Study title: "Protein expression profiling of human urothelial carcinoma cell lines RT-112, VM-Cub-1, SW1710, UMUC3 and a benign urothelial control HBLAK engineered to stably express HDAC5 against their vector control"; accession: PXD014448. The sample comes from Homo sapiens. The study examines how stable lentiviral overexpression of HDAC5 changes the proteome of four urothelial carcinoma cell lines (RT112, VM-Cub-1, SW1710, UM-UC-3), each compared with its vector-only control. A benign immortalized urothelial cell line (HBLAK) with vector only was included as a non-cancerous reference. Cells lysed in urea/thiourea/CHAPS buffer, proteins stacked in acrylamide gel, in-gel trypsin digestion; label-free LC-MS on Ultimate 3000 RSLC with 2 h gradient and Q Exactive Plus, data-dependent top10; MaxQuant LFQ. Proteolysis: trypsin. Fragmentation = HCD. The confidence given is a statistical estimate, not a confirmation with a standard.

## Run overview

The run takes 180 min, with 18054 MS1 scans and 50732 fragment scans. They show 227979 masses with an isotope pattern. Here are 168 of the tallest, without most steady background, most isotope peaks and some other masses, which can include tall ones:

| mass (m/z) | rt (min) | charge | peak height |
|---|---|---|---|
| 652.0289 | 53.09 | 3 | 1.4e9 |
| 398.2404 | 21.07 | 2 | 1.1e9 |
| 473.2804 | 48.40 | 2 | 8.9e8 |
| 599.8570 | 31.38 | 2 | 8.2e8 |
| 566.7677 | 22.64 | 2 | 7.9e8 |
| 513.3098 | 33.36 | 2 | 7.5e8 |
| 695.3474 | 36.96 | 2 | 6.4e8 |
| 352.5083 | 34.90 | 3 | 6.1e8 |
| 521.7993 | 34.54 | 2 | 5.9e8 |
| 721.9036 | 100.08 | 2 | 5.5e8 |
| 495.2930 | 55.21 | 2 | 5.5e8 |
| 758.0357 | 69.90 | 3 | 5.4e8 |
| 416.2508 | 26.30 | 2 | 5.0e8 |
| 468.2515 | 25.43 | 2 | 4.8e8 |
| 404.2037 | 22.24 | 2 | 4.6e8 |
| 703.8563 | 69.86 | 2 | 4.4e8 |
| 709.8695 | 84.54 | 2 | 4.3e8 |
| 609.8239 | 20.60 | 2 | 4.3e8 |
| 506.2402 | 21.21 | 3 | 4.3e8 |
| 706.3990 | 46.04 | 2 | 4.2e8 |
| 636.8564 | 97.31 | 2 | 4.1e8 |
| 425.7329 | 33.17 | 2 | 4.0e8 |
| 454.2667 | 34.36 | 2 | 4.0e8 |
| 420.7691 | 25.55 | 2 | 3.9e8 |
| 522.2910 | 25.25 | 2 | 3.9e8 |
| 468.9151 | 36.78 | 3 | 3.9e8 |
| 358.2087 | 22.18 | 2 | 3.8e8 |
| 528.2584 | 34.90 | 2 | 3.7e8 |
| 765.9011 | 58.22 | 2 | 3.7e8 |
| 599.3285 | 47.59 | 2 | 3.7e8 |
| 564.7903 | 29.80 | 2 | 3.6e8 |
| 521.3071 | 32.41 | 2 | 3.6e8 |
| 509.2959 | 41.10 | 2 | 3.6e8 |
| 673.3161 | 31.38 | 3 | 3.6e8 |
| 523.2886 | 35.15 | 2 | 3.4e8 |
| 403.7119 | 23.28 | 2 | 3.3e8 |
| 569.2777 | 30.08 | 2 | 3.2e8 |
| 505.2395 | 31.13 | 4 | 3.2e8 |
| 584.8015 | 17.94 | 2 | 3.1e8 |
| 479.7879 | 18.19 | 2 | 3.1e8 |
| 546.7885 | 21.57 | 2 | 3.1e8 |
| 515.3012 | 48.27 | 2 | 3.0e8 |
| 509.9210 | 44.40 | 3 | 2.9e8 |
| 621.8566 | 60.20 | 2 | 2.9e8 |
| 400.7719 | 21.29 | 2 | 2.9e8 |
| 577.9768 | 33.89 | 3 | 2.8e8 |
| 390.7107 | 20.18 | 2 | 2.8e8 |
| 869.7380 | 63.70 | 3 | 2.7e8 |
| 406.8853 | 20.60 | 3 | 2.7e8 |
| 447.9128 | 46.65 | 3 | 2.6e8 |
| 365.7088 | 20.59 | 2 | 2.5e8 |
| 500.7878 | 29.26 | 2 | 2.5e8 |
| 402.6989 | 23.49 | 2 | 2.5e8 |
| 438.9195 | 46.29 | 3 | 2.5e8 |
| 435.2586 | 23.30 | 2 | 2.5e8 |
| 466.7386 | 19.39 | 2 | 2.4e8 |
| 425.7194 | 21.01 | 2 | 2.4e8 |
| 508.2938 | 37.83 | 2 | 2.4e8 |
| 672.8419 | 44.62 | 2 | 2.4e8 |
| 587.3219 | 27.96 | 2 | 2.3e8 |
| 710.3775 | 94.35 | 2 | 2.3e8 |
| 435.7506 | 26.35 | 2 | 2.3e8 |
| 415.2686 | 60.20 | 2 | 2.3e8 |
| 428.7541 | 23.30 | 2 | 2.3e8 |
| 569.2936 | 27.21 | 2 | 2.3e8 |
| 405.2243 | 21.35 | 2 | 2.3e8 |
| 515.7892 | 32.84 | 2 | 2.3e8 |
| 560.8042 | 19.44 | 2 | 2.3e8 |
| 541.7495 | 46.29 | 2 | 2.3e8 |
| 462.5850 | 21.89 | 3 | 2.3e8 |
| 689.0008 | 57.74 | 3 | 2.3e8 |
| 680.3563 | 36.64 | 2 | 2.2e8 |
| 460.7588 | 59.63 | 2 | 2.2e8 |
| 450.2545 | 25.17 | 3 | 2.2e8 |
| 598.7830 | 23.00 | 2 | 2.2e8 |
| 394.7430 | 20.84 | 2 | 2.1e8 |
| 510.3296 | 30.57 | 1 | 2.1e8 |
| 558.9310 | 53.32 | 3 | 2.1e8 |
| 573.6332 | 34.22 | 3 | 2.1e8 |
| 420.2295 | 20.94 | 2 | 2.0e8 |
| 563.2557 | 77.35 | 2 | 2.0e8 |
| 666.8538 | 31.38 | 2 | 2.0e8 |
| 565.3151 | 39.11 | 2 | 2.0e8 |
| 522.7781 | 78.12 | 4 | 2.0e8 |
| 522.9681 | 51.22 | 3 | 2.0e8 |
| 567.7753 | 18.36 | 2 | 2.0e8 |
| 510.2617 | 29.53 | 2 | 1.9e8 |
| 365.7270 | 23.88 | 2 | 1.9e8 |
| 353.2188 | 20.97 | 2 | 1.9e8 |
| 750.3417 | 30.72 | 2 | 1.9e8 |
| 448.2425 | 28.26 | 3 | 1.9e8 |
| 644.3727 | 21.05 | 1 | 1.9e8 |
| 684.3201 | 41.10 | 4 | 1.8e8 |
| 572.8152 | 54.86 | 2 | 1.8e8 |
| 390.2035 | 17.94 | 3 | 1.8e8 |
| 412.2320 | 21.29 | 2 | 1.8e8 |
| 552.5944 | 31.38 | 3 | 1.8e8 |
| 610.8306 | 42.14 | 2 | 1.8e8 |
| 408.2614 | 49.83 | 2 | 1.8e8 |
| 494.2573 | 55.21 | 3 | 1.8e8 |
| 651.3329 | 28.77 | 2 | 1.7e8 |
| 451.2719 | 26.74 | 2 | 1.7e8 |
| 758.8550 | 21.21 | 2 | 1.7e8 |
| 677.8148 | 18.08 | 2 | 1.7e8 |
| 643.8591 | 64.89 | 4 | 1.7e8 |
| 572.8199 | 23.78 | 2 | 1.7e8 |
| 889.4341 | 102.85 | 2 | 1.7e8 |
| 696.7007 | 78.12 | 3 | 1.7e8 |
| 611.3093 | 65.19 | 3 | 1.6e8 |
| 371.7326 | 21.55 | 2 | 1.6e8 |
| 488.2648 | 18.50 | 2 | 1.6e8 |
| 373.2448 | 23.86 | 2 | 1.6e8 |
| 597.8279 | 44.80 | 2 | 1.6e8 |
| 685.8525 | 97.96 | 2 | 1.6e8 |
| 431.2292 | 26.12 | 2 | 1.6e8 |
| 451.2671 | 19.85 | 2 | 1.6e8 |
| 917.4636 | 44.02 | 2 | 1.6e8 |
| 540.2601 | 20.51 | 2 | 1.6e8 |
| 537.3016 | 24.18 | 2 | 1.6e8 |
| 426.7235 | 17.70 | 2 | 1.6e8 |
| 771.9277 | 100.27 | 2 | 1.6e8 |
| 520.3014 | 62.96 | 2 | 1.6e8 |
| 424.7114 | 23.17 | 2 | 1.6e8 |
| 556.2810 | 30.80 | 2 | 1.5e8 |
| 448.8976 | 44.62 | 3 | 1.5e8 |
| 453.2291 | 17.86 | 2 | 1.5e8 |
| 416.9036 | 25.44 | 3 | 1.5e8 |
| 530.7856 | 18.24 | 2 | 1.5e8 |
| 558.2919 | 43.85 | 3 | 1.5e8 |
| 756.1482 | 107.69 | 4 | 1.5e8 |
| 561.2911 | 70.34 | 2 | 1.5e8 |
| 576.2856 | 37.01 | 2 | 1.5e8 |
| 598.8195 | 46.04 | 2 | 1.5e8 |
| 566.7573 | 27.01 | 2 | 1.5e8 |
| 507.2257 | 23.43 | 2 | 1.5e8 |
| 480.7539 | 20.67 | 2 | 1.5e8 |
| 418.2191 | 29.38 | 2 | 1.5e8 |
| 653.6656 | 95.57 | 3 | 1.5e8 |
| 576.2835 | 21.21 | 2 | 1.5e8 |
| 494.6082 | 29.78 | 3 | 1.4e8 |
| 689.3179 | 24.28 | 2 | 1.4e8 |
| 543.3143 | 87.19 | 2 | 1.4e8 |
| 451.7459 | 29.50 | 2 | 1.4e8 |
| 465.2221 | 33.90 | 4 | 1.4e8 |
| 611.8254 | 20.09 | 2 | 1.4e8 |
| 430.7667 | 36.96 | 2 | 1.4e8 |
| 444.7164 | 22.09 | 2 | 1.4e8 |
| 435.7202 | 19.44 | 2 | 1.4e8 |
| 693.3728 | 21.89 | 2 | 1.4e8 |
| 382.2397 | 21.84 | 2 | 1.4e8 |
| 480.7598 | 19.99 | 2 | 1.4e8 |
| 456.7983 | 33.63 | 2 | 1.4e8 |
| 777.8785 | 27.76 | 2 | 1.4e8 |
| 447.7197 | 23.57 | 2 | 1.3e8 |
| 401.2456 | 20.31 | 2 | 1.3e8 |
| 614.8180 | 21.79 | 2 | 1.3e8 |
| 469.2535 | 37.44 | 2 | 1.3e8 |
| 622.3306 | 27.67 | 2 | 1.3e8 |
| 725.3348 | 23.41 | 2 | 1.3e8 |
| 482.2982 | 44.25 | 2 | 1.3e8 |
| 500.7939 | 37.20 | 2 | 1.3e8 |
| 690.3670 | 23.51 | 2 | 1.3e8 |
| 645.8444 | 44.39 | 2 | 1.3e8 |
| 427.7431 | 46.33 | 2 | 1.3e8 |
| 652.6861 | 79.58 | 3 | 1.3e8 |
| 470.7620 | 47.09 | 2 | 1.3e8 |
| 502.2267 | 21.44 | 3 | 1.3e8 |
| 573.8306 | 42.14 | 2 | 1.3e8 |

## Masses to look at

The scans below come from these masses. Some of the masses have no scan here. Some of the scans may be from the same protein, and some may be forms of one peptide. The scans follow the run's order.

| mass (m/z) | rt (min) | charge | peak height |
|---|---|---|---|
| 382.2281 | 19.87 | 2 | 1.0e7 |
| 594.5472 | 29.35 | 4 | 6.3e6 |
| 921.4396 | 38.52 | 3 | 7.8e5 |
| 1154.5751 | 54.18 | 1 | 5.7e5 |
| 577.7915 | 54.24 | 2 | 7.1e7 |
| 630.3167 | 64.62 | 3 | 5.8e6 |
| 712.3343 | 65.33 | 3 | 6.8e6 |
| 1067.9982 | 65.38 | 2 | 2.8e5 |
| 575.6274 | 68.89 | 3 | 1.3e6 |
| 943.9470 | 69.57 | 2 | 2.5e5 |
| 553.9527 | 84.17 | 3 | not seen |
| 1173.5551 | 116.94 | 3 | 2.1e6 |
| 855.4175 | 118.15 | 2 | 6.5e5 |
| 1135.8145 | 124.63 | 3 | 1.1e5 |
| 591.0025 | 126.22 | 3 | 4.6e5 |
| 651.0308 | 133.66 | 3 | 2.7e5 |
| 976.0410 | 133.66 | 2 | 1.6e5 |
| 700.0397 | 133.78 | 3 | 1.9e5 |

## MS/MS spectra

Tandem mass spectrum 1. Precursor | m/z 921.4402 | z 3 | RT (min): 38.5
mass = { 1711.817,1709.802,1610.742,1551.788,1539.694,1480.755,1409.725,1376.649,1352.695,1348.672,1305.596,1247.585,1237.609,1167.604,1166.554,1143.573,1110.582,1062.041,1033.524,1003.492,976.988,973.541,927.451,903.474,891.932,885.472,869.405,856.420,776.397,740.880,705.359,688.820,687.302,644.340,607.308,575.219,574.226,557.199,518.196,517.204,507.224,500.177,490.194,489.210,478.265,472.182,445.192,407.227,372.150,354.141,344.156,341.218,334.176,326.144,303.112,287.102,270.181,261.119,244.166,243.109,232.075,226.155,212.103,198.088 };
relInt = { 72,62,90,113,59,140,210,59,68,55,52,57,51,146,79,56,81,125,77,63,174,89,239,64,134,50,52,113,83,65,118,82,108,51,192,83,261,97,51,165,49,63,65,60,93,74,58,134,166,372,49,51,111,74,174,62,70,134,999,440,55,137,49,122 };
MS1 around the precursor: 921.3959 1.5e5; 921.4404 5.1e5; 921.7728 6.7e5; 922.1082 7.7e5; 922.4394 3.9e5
Peptide matches: no peptide assigned

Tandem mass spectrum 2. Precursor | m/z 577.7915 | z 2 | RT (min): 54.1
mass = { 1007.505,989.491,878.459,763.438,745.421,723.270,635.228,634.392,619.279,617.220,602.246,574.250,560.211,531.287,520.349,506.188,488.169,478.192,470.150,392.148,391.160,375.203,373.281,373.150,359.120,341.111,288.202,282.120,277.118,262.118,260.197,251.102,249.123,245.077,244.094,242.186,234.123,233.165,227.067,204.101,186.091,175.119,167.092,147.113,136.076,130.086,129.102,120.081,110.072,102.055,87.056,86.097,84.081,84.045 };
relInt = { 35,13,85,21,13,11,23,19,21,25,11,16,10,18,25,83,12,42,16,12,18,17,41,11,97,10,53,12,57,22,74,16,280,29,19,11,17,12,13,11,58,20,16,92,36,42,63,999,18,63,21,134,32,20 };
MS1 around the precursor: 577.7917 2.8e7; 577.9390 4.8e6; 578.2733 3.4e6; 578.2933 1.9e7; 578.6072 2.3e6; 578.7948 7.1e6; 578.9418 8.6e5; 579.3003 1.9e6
Peptide matches:
1. FEDENFILK - 0.99
Peak annotations: [(84.045, "E-H2O immonium"), (84.081, "K-NH3 immonium"), (86.097, "L/I immonium"), (87.056, "N immonium"), (102.055, "E immonium"), (120.081, "F immonium"), (129.102, "y1-H2O"), (130.086, "y1-NH3"), (147.113, "y1"), (227.067, "ED-H2O internal"), (234.123, "NF-CO internal"), (242.186, "y2-H2O"), (244.094, "EN internal"), (245.077, "ED internal"), (249.123, "a2"), (260.197, "y2"), (262.118, "NF internal"), (277.118, "b2"), (341.111, "DEN-H2O internal"), (359.120, "DEN internal"), (373.150, "ENF-H2O internal"), (373.281, "y3"), (375.203, "NFI internal"), (391.160, "ENF internal"), (392.148, "b3"), (506.188, "DENF internal"), (520.349, "y4"), (617.220, "b5-H2O"), (634.392, "y5"), (635.228, "b5"), (745.421, "y6-H2O"), (763.438, "y6"), (878.459, "y7"), (989.491, "y8-H2O"), (1007.505, "y8")]

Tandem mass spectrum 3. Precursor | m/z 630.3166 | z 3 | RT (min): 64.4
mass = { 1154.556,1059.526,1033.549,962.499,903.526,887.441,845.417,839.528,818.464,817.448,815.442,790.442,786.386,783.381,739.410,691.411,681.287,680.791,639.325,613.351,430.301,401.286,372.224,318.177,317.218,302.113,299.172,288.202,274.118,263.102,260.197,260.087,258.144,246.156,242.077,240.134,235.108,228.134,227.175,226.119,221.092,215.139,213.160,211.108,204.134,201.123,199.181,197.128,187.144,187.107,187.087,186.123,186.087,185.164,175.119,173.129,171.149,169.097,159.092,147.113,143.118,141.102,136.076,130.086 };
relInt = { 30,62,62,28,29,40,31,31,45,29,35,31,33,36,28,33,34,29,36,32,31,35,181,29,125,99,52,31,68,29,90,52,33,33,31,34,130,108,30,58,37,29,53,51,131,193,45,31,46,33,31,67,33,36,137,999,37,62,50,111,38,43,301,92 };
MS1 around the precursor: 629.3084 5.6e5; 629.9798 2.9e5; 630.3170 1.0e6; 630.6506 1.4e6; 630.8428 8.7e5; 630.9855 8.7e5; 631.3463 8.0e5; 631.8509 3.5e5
Peptide matches: no reliable match

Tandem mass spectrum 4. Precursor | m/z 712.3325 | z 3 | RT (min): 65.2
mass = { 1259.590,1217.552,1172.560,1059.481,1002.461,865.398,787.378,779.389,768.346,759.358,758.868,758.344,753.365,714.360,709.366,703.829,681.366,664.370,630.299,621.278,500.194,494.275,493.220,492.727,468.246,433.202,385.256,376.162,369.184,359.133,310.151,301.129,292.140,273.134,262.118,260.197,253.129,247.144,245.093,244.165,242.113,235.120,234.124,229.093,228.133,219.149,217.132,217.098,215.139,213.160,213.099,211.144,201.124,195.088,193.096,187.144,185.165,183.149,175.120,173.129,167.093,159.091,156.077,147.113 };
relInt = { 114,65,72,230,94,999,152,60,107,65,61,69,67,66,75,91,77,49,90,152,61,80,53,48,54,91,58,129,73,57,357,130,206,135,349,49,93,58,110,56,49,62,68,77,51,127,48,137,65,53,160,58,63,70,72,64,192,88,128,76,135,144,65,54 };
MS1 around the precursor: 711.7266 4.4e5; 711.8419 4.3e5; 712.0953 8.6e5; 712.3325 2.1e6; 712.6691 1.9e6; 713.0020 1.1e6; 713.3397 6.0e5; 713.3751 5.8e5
Peptide matches:
1. FNNWGGSLSLGHPFGATGC(+57.02)R - 0.99
Peak annotations: [(159.091, "W immonium"), (167.093, "GH-CO internal"), (173.129, "SL-CO internal"), (175.120, "y1"), (195.088, "GH internal"), (201.124, "SL internal"), (229.093, "NN internal"), (234.124, "a2"), (235.120, "HP internal"), (245.093, "b2-NH3"), (262.118, "b2"), (273.134, "NW-CO internal"), (292.140, "GHP internal"), (301.129, "NW internal"), (359.133, "b3-NH3"), (376.162, "b3"), (433.202, "y8(2+)"), (492.727, "y9-H2O(2+)"), (493.220, "y4"), (621.278, "y6"), (630.299, "y12(2+)"), (758.868, "y15(2+)"), (768.346, "y7"), (787.378, "y16(2+)"), (865.398, "y8"), (1002.461, "y9"), (1059.481, "y10"), (1172.560, "y11"), (1259.590, "y12")]

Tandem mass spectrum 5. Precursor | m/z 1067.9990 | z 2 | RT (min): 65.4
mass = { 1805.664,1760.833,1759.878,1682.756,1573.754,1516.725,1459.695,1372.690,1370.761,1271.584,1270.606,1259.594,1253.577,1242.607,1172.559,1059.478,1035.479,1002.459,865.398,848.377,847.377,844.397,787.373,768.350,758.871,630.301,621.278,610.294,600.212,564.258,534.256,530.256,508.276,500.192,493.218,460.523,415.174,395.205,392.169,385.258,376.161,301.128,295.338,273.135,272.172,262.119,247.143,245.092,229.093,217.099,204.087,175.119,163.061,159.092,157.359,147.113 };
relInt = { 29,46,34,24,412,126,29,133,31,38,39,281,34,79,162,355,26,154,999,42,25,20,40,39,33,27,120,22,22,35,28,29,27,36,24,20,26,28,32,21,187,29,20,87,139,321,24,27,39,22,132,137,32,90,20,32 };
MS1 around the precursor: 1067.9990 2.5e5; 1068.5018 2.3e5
The same neutral mass as scan 4, in a different charge state and at about the same time. Recurring here: scan 4's y8, y9, y10, y11, y12, y12(2+), y15(2+) and y16(2+).
Peptide matches:
1. FNNWGGSLSLGHPFGATGC(+57.02)R - 0.99
Peak annotations: [(159.092, "W immonium"), (175.119, "y1"), (229.093, "NN internal"), (245.092, "b2-NH3"), (262.119, "b2"), (273.135, "NW-CO internal"), (301.128, "NW internal"), (376.161, "b3"), (392.169, "y3"), (395.205, "SLGH internal"), (415.174, "NNW internal"), (493.218, "y4"), (564.258, "y5"), (621.278, "y6"), (630.301, "y12(2+)"), (758.871, "y15(2+)"), (768.350, "y7"), (787.373, "y16(2+)"), (848.377, "y8-NH3"), (865.398, "y8"), (1002.459, "y9"), (1059.478, "y10"), (1172.559, "y11"), (1242.607, "a12"), (1253.577, "b12-NH3"), (1259.594, "y12"), (1270.606, "b12"), (1372.690, "y13"), (1516.725, "y15"), (1573.754, "y16")]

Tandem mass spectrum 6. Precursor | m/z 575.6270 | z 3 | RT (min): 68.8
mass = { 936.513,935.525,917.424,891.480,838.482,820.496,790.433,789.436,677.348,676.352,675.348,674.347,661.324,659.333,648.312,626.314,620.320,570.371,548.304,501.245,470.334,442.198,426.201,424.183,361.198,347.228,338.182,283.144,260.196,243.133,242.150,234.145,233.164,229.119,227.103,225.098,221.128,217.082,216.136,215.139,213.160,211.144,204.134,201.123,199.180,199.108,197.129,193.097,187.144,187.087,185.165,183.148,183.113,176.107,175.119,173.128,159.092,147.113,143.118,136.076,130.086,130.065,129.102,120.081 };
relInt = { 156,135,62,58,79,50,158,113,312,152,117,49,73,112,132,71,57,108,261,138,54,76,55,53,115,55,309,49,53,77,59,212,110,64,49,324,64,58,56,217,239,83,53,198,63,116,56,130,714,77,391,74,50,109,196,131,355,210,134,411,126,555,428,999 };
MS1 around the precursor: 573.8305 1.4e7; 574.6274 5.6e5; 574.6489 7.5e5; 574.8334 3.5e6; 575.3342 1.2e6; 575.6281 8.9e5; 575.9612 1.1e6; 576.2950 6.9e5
Peptide matches:
1. SHIYFWTLEGGSLSK - 0.99
Peak annotations: [(120.081, "F immonium"), (129.102, "y1-H2O"), (130.086, "y1-NH3"), (136.076, "Y immonium"), (147.113, "y1"), (159.092, "W immonium"), (173.128, "SL-CO internal"), (183.113, "SL-H2O internal"), (187.144, "TL-CO internal"), (197.129, "TL-H2O internal"), (201.123, "SL internal"), (215.139, "TL internal"), (216.136, "y2-H2O"), (225.098, "b2"), (234.145, "y2"), (243.133, "LE internal"), (338.182, "b3"), (347.228, "y3"), (501.245, "b4"), (548.304, "y6"), (620.320, "a5"), (648.312, "b5"), (659.333, "y7-H2O"), (677.348, "y7"), (790.433, "y8"), (891.480, "y9"), (917.424, "b7-H2O")]

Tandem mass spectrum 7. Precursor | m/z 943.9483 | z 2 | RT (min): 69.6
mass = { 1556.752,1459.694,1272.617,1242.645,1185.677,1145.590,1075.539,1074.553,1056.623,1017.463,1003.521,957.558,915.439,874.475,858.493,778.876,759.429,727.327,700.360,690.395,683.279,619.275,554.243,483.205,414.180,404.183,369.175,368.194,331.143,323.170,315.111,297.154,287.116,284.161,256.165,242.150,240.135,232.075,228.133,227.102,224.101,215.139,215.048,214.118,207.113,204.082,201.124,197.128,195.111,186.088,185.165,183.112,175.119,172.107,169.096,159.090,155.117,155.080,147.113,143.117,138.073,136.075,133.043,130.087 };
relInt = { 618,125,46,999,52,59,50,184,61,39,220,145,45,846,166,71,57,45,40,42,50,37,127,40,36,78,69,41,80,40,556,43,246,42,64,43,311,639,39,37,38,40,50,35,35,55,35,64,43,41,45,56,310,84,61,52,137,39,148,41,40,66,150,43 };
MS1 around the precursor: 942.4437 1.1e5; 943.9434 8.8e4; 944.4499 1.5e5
Peptide matches:
1. AC(+57.02)VPGC(+57.02)PAAEPSPASFLR - 0.99
Peak annotations: [(133.043, "C(cam) immonium"), (155.080, "PG internal"), (169.096, "PA internal"), (175.119, "y1"), (197.128, "VP internal"), (204.082, "a2"), (227.102, "EP internal"), (232.075, "b2"), (240.135, "PAA internal"), (315.111, "PGC(+57.02) internal"), (331.143, "b3"), (369.175, "PAAE internal"), (414.180, "C(+57.02)VPG internal"), (690.395, "y6"), (778.876, "y15(2+)"), (874.475, "y8"), (1003.521, "y9"), (1074.553, "y10"), (1145.590, "y11"), (1242.645, "y12"), (1459.694, "y14"), (1556.752, "y15")]
Likely also present: M(+15.99)QINAEEVVVGDLVEVK (2+, m/z 944.49): y1 147.113, y7 759.429, y8 858.493, y9 957.558, y10 1056.623, y11 1185.677

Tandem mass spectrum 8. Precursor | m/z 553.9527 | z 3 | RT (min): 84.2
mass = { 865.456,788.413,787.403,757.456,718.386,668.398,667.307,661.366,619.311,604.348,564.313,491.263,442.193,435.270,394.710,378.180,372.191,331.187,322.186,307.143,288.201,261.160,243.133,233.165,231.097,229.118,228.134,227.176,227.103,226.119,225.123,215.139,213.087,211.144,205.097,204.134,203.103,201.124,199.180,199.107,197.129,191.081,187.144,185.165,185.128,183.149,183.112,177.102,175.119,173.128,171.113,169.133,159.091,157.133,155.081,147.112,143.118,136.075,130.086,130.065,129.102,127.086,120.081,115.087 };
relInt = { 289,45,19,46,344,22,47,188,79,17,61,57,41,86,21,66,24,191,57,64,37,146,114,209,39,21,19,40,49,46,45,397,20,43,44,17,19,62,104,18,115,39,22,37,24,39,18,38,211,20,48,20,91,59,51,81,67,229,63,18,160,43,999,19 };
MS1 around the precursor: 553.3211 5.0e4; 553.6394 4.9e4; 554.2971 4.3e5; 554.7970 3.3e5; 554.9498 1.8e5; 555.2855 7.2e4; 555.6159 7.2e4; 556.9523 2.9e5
Peptide matches:
1. TPNEPQLEFILAC(+57.02)K - 0.99
Peak annotations: [(120.081, "F immonium"), (129.102, "y1-H2O"), (130.086, "y1-NH3"), (147.112, "y1"), (171.113, "a2"), (199.107, "b2"), (307.143, "y2"), (378.180, "y3"), (442.193, "b4"), (491.263, "y4"), (604.348, "y5"), (667.307, "b6")]

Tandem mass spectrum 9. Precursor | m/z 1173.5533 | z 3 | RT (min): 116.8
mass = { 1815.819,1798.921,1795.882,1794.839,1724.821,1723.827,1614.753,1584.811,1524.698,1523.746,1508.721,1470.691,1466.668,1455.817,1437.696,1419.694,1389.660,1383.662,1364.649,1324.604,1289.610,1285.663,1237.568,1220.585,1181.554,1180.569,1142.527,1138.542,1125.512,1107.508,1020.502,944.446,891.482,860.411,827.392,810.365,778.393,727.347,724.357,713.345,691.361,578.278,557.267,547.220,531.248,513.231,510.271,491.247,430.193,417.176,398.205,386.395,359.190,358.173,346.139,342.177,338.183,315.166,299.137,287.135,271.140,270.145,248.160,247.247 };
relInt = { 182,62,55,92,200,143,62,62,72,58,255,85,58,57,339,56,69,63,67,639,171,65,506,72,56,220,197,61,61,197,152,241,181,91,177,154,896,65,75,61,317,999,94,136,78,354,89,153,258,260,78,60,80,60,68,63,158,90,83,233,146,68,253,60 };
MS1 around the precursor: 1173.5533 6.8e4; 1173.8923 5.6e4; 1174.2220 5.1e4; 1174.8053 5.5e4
Peptide matches: unknown

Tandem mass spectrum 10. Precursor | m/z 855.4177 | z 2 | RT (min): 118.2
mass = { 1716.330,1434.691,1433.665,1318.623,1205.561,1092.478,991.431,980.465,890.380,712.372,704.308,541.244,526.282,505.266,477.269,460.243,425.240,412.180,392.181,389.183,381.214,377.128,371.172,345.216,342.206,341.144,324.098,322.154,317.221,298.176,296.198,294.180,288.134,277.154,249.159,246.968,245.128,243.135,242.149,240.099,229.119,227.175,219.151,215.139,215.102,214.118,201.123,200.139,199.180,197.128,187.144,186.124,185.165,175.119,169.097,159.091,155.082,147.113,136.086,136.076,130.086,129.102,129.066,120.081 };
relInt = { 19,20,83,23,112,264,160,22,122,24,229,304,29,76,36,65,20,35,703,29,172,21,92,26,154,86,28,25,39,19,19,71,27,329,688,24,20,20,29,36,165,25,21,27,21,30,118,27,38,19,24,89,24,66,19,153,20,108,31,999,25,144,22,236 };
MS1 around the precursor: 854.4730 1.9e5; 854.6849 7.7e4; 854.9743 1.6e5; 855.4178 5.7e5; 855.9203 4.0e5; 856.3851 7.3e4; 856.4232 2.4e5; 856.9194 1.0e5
Peptide matches:
1. YLDLLTTWYC(+57.02)SFK - 0.99
Peak annotations: [(120.081, "F immonium"), (129.102, "y1-H2O"), (130.086, "y1-NH3"), (136.076, "Y immonium"), (147.113, "y1"), (159.091, "W immonium"), (187.144, "LT-CO internal"), (197.128, "LT-H2O internal"), (199.180, "LL-CO internal"), (201.123, "LD-CO internal"), (215.139, "LT internal"), (227.175, "LL internal"), (229.119, "LD internal"), (249.159, "a2"), (277.154, "b2"), (288.134, "TW internal"), (294.180, "y2"), (324.098, "YC(+57.02) internal"), (371.172, "TTW-H2O internal"), (381.214, "y3"), (389.183, "TTW internal"), (392.181, "b3"), (477.269, "a4"), (505.266, "b4"), (541.244, "y4"), (704.308, "y5"), (890.380, "y6"), (991.431, "y7"), (1092.478, "y8"), (1205.561, "y9"), (1433.665, "y11")]

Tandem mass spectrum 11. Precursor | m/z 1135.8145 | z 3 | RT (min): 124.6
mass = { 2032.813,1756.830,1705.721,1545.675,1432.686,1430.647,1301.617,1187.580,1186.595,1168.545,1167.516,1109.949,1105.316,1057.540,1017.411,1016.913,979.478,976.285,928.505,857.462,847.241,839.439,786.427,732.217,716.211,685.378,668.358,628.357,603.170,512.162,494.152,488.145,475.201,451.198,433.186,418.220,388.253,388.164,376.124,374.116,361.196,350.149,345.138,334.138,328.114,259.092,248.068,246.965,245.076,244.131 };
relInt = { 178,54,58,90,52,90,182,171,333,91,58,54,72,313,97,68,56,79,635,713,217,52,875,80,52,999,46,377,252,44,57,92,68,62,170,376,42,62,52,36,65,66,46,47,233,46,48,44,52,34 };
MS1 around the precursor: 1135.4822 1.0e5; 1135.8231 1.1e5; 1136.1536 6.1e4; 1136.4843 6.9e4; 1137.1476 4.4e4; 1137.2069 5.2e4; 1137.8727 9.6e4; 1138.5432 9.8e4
Peptide matches:
1. YWTLFSC(+57.02)QVWPDDC(+57.02)DEDEEAATGPLGWR selected as M+2 - 0.95
Peak annotations: [(244.131, "AAT internal"), (245.076, "DE internal"), (248.068, "SC(+57.02) internal"), (259.092, "EE internal"), (328.114, "PDD internal"), (350.149, "b2"), (361.196, "y2"), (388.164, "C(+57.02)QV internal"), (418.220, "y3"), (433.186, "b3-H2O"), (451.198, "b3"), (488.145, "PDDC(+57.02) internal"), (603.170, "PDDC(+57.02)D internal"), (628.357, "y5"), (668.358, "y6-NH3"), (685.378, "y6"), (732.217, "PDDC(+57.02)DE internal"), (786.427, "y7"), (839.439, "y8-H2O"), (857.462, "y8"), (928.505, "y9"), (1016.913, "y18(2+)"), (1017.411, "y18(2+) isotope"), (1057.540, "y10"), (1109.949, "y19(2+)"), (1167.516, "b9-H2O"), (1186.595, "y11"), (1301.617, "y12"), (1430.647, "y13"), (1545.675, "y14"), (1705.721, "y15"), (2032.813, "y18")]

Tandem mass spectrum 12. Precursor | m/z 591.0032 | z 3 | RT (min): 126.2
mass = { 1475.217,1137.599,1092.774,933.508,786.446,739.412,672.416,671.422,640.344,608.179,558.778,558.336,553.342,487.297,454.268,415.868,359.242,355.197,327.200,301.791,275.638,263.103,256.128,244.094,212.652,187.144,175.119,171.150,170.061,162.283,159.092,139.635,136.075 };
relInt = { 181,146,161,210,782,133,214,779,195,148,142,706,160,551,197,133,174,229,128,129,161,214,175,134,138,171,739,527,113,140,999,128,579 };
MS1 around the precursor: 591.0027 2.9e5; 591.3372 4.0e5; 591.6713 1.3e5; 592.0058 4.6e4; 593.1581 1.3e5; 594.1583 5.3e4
Peptide matches:
1. VVWPSAVVFDLAQALR - 0.99
Peak annotations: [(159.092, "W immonium"), (171.150, "a2"), (175.119, "y1"), (256.128, "PSA internal"), (263.103, "FD internal"), (355.197, "PSAV internal"), (359.242, "y3"), (454.268, "PSAVV internal"), (487.297, "y4"), (558.336, "y5"), (640.344, "b6"), (671.422, "y6"), (739.412, "b7"), (786.446, "y7"), (933.508, "y8")]

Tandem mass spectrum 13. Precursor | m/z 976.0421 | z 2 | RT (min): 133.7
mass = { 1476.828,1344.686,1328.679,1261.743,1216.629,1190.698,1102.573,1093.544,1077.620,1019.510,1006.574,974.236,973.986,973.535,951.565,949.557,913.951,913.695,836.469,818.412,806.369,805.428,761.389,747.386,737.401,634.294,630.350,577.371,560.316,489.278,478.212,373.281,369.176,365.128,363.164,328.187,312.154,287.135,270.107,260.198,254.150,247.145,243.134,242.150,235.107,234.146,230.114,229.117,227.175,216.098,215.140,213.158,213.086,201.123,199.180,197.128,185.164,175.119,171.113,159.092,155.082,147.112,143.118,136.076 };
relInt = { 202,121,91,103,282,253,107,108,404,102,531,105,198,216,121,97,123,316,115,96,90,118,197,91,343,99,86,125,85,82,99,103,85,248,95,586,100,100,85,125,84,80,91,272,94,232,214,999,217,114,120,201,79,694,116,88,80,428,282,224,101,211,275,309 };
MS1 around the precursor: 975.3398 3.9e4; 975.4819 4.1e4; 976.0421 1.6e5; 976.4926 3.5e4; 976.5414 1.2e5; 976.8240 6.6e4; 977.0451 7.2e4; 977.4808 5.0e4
Peptide matches:
1. DIVFSQALAGLVC(+57.02)GFIIK - 0.99
Peak annotations: [(143.118, "GL-CO internal"), (147.112, "y1"), (171.113, "GL internal"), (185.164, "IV-CO internal"), (199.180, "II-CO internal"), (201.123, "a2"), (213.158, "IV internal"), (216.098, "SQ internal"), (227.175, "II internal"), (229.117, "b2"), (235.107, "FS internal"), (242.150, "LAG internal"), (247.145, "VF internal"), (260.198, "y2"), (287.135, "SQA internal"), (328.187, "b3"), (363.164, "FSQ internal"), (365.128, "C(+57.02)GF internal"), (373.281, "y3"), (478.212, "C(+57.02)GFI internal"), (577.371, "y5"), (737.401, "y6"), (761.389, "b7"), (836.469, "y7"), (949.557, "y8"), (1006.574, "y9"), (1077.620, "y10"), (1190.698, "y11"), (1261.743, "y12"), (1476.828, "y14")]

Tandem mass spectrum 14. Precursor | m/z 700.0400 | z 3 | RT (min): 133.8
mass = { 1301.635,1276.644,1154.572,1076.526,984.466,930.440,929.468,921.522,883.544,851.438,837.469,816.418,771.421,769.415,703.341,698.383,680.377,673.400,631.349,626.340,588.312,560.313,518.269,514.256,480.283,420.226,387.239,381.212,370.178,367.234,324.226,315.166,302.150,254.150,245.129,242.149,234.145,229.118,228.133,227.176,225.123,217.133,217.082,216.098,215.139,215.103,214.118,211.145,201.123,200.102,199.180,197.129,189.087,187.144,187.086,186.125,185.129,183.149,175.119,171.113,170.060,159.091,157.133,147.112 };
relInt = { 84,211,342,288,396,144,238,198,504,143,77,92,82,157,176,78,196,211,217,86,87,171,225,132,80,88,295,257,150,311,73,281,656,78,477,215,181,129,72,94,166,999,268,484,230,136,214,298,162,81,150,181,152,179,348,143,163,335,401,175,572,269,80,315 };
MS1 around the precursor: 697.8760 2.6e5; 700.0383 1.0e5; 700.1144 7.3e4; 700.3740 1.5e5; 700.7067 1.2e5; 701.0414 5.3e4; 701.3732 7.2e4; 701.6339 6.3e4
Peptide matches:
1. (-17.03)-QLGITNVLSLFC(+57.02)AALTEHK - 0.90
Peak annotations: [(147.112, "y1"), (197.129, "a2"), (225.123, "b2"), (254.150, "a3"), (514.256, "y4"), (680.377, "y6-H2O"), (698.383, "y6"), (769.415, "y7"), (929.468, "y8"), (1076.526, "y9"), (1276.644, "y11")]

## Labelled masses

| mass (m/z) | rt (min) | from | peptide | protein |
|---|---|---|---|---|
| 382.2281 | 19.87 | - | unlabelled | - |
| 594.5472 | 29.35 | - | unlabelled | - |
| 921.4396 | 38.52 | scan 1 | unlabelled | - |
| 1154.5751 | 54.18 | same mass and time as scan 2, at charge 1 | FEDENFILK | PPIA |
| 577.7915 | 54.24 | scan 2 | FEDENFILK | PPIA |
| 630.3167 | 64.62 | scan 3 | unlabelled | - |
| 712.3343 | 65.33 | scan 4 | FNNWGGSLSLGHPFGATGC(+57.02)R | HADHB |
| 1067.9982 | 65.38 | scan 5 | FNNWGGSLSLGHPFGATGC(+57.02)R | HADHB |
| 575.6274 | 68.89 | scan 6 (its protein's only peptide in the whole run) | SHIYFWTLEGGSLSK | EML2 (rests on one peptide) |
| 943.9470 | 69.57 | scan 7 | AC(+57.02)VPGC(+57.02)PAAEPSPASFLR | SBF1 |
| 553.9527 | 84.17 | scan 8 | TPNEPQLEFILAC(+57.02)K | INPP4B |
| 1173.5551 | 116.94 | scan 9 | unlabelled | - |
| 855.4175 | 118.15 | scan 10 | YLDLLTTWYC(+57.02)SFK | TOR3A |
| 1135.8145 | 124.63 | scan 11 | YWTLFSC(+57.02)QVWPDDC(+57.02)DEDEEAATGPLGWR selected as M+2 | TOR3A |
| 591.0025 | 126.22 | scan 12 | VVWPSAVVFDLAQALR | VAV2 |
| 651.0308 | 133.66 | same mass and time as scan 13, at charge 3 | DIVFSQALAGLVC(+57.02)GFIIK | INPP4B |
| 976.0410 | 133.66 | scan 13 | DIVFSQALAGLVC(+57.02)GFIIK | INPP4B |
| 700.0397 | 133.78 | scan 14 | (-17.03)-QLGITNVLSLFC(+57.02)AALTEHK | SBF1 |

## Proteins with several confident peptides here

- Scans 7 and 14: 2 peptides of Myotubularin-related protein 5 (SBF1, O95248). These scans cover residues 218-236 and 1370-1387 of its 1868 residues.
- Scans 8 and 13: 2 peptides of Inositol polyphosphate 4-phosphatase type II (INPP4B, O15327). These scans cover residues 35-48 and 625-642 of its 924 residues.
- Scans 10 and 11: 2 peptides of Torsin-3A (TOR3A, Q9H497). These scans cover residues 62-89 and 97-109 of its 397 residues.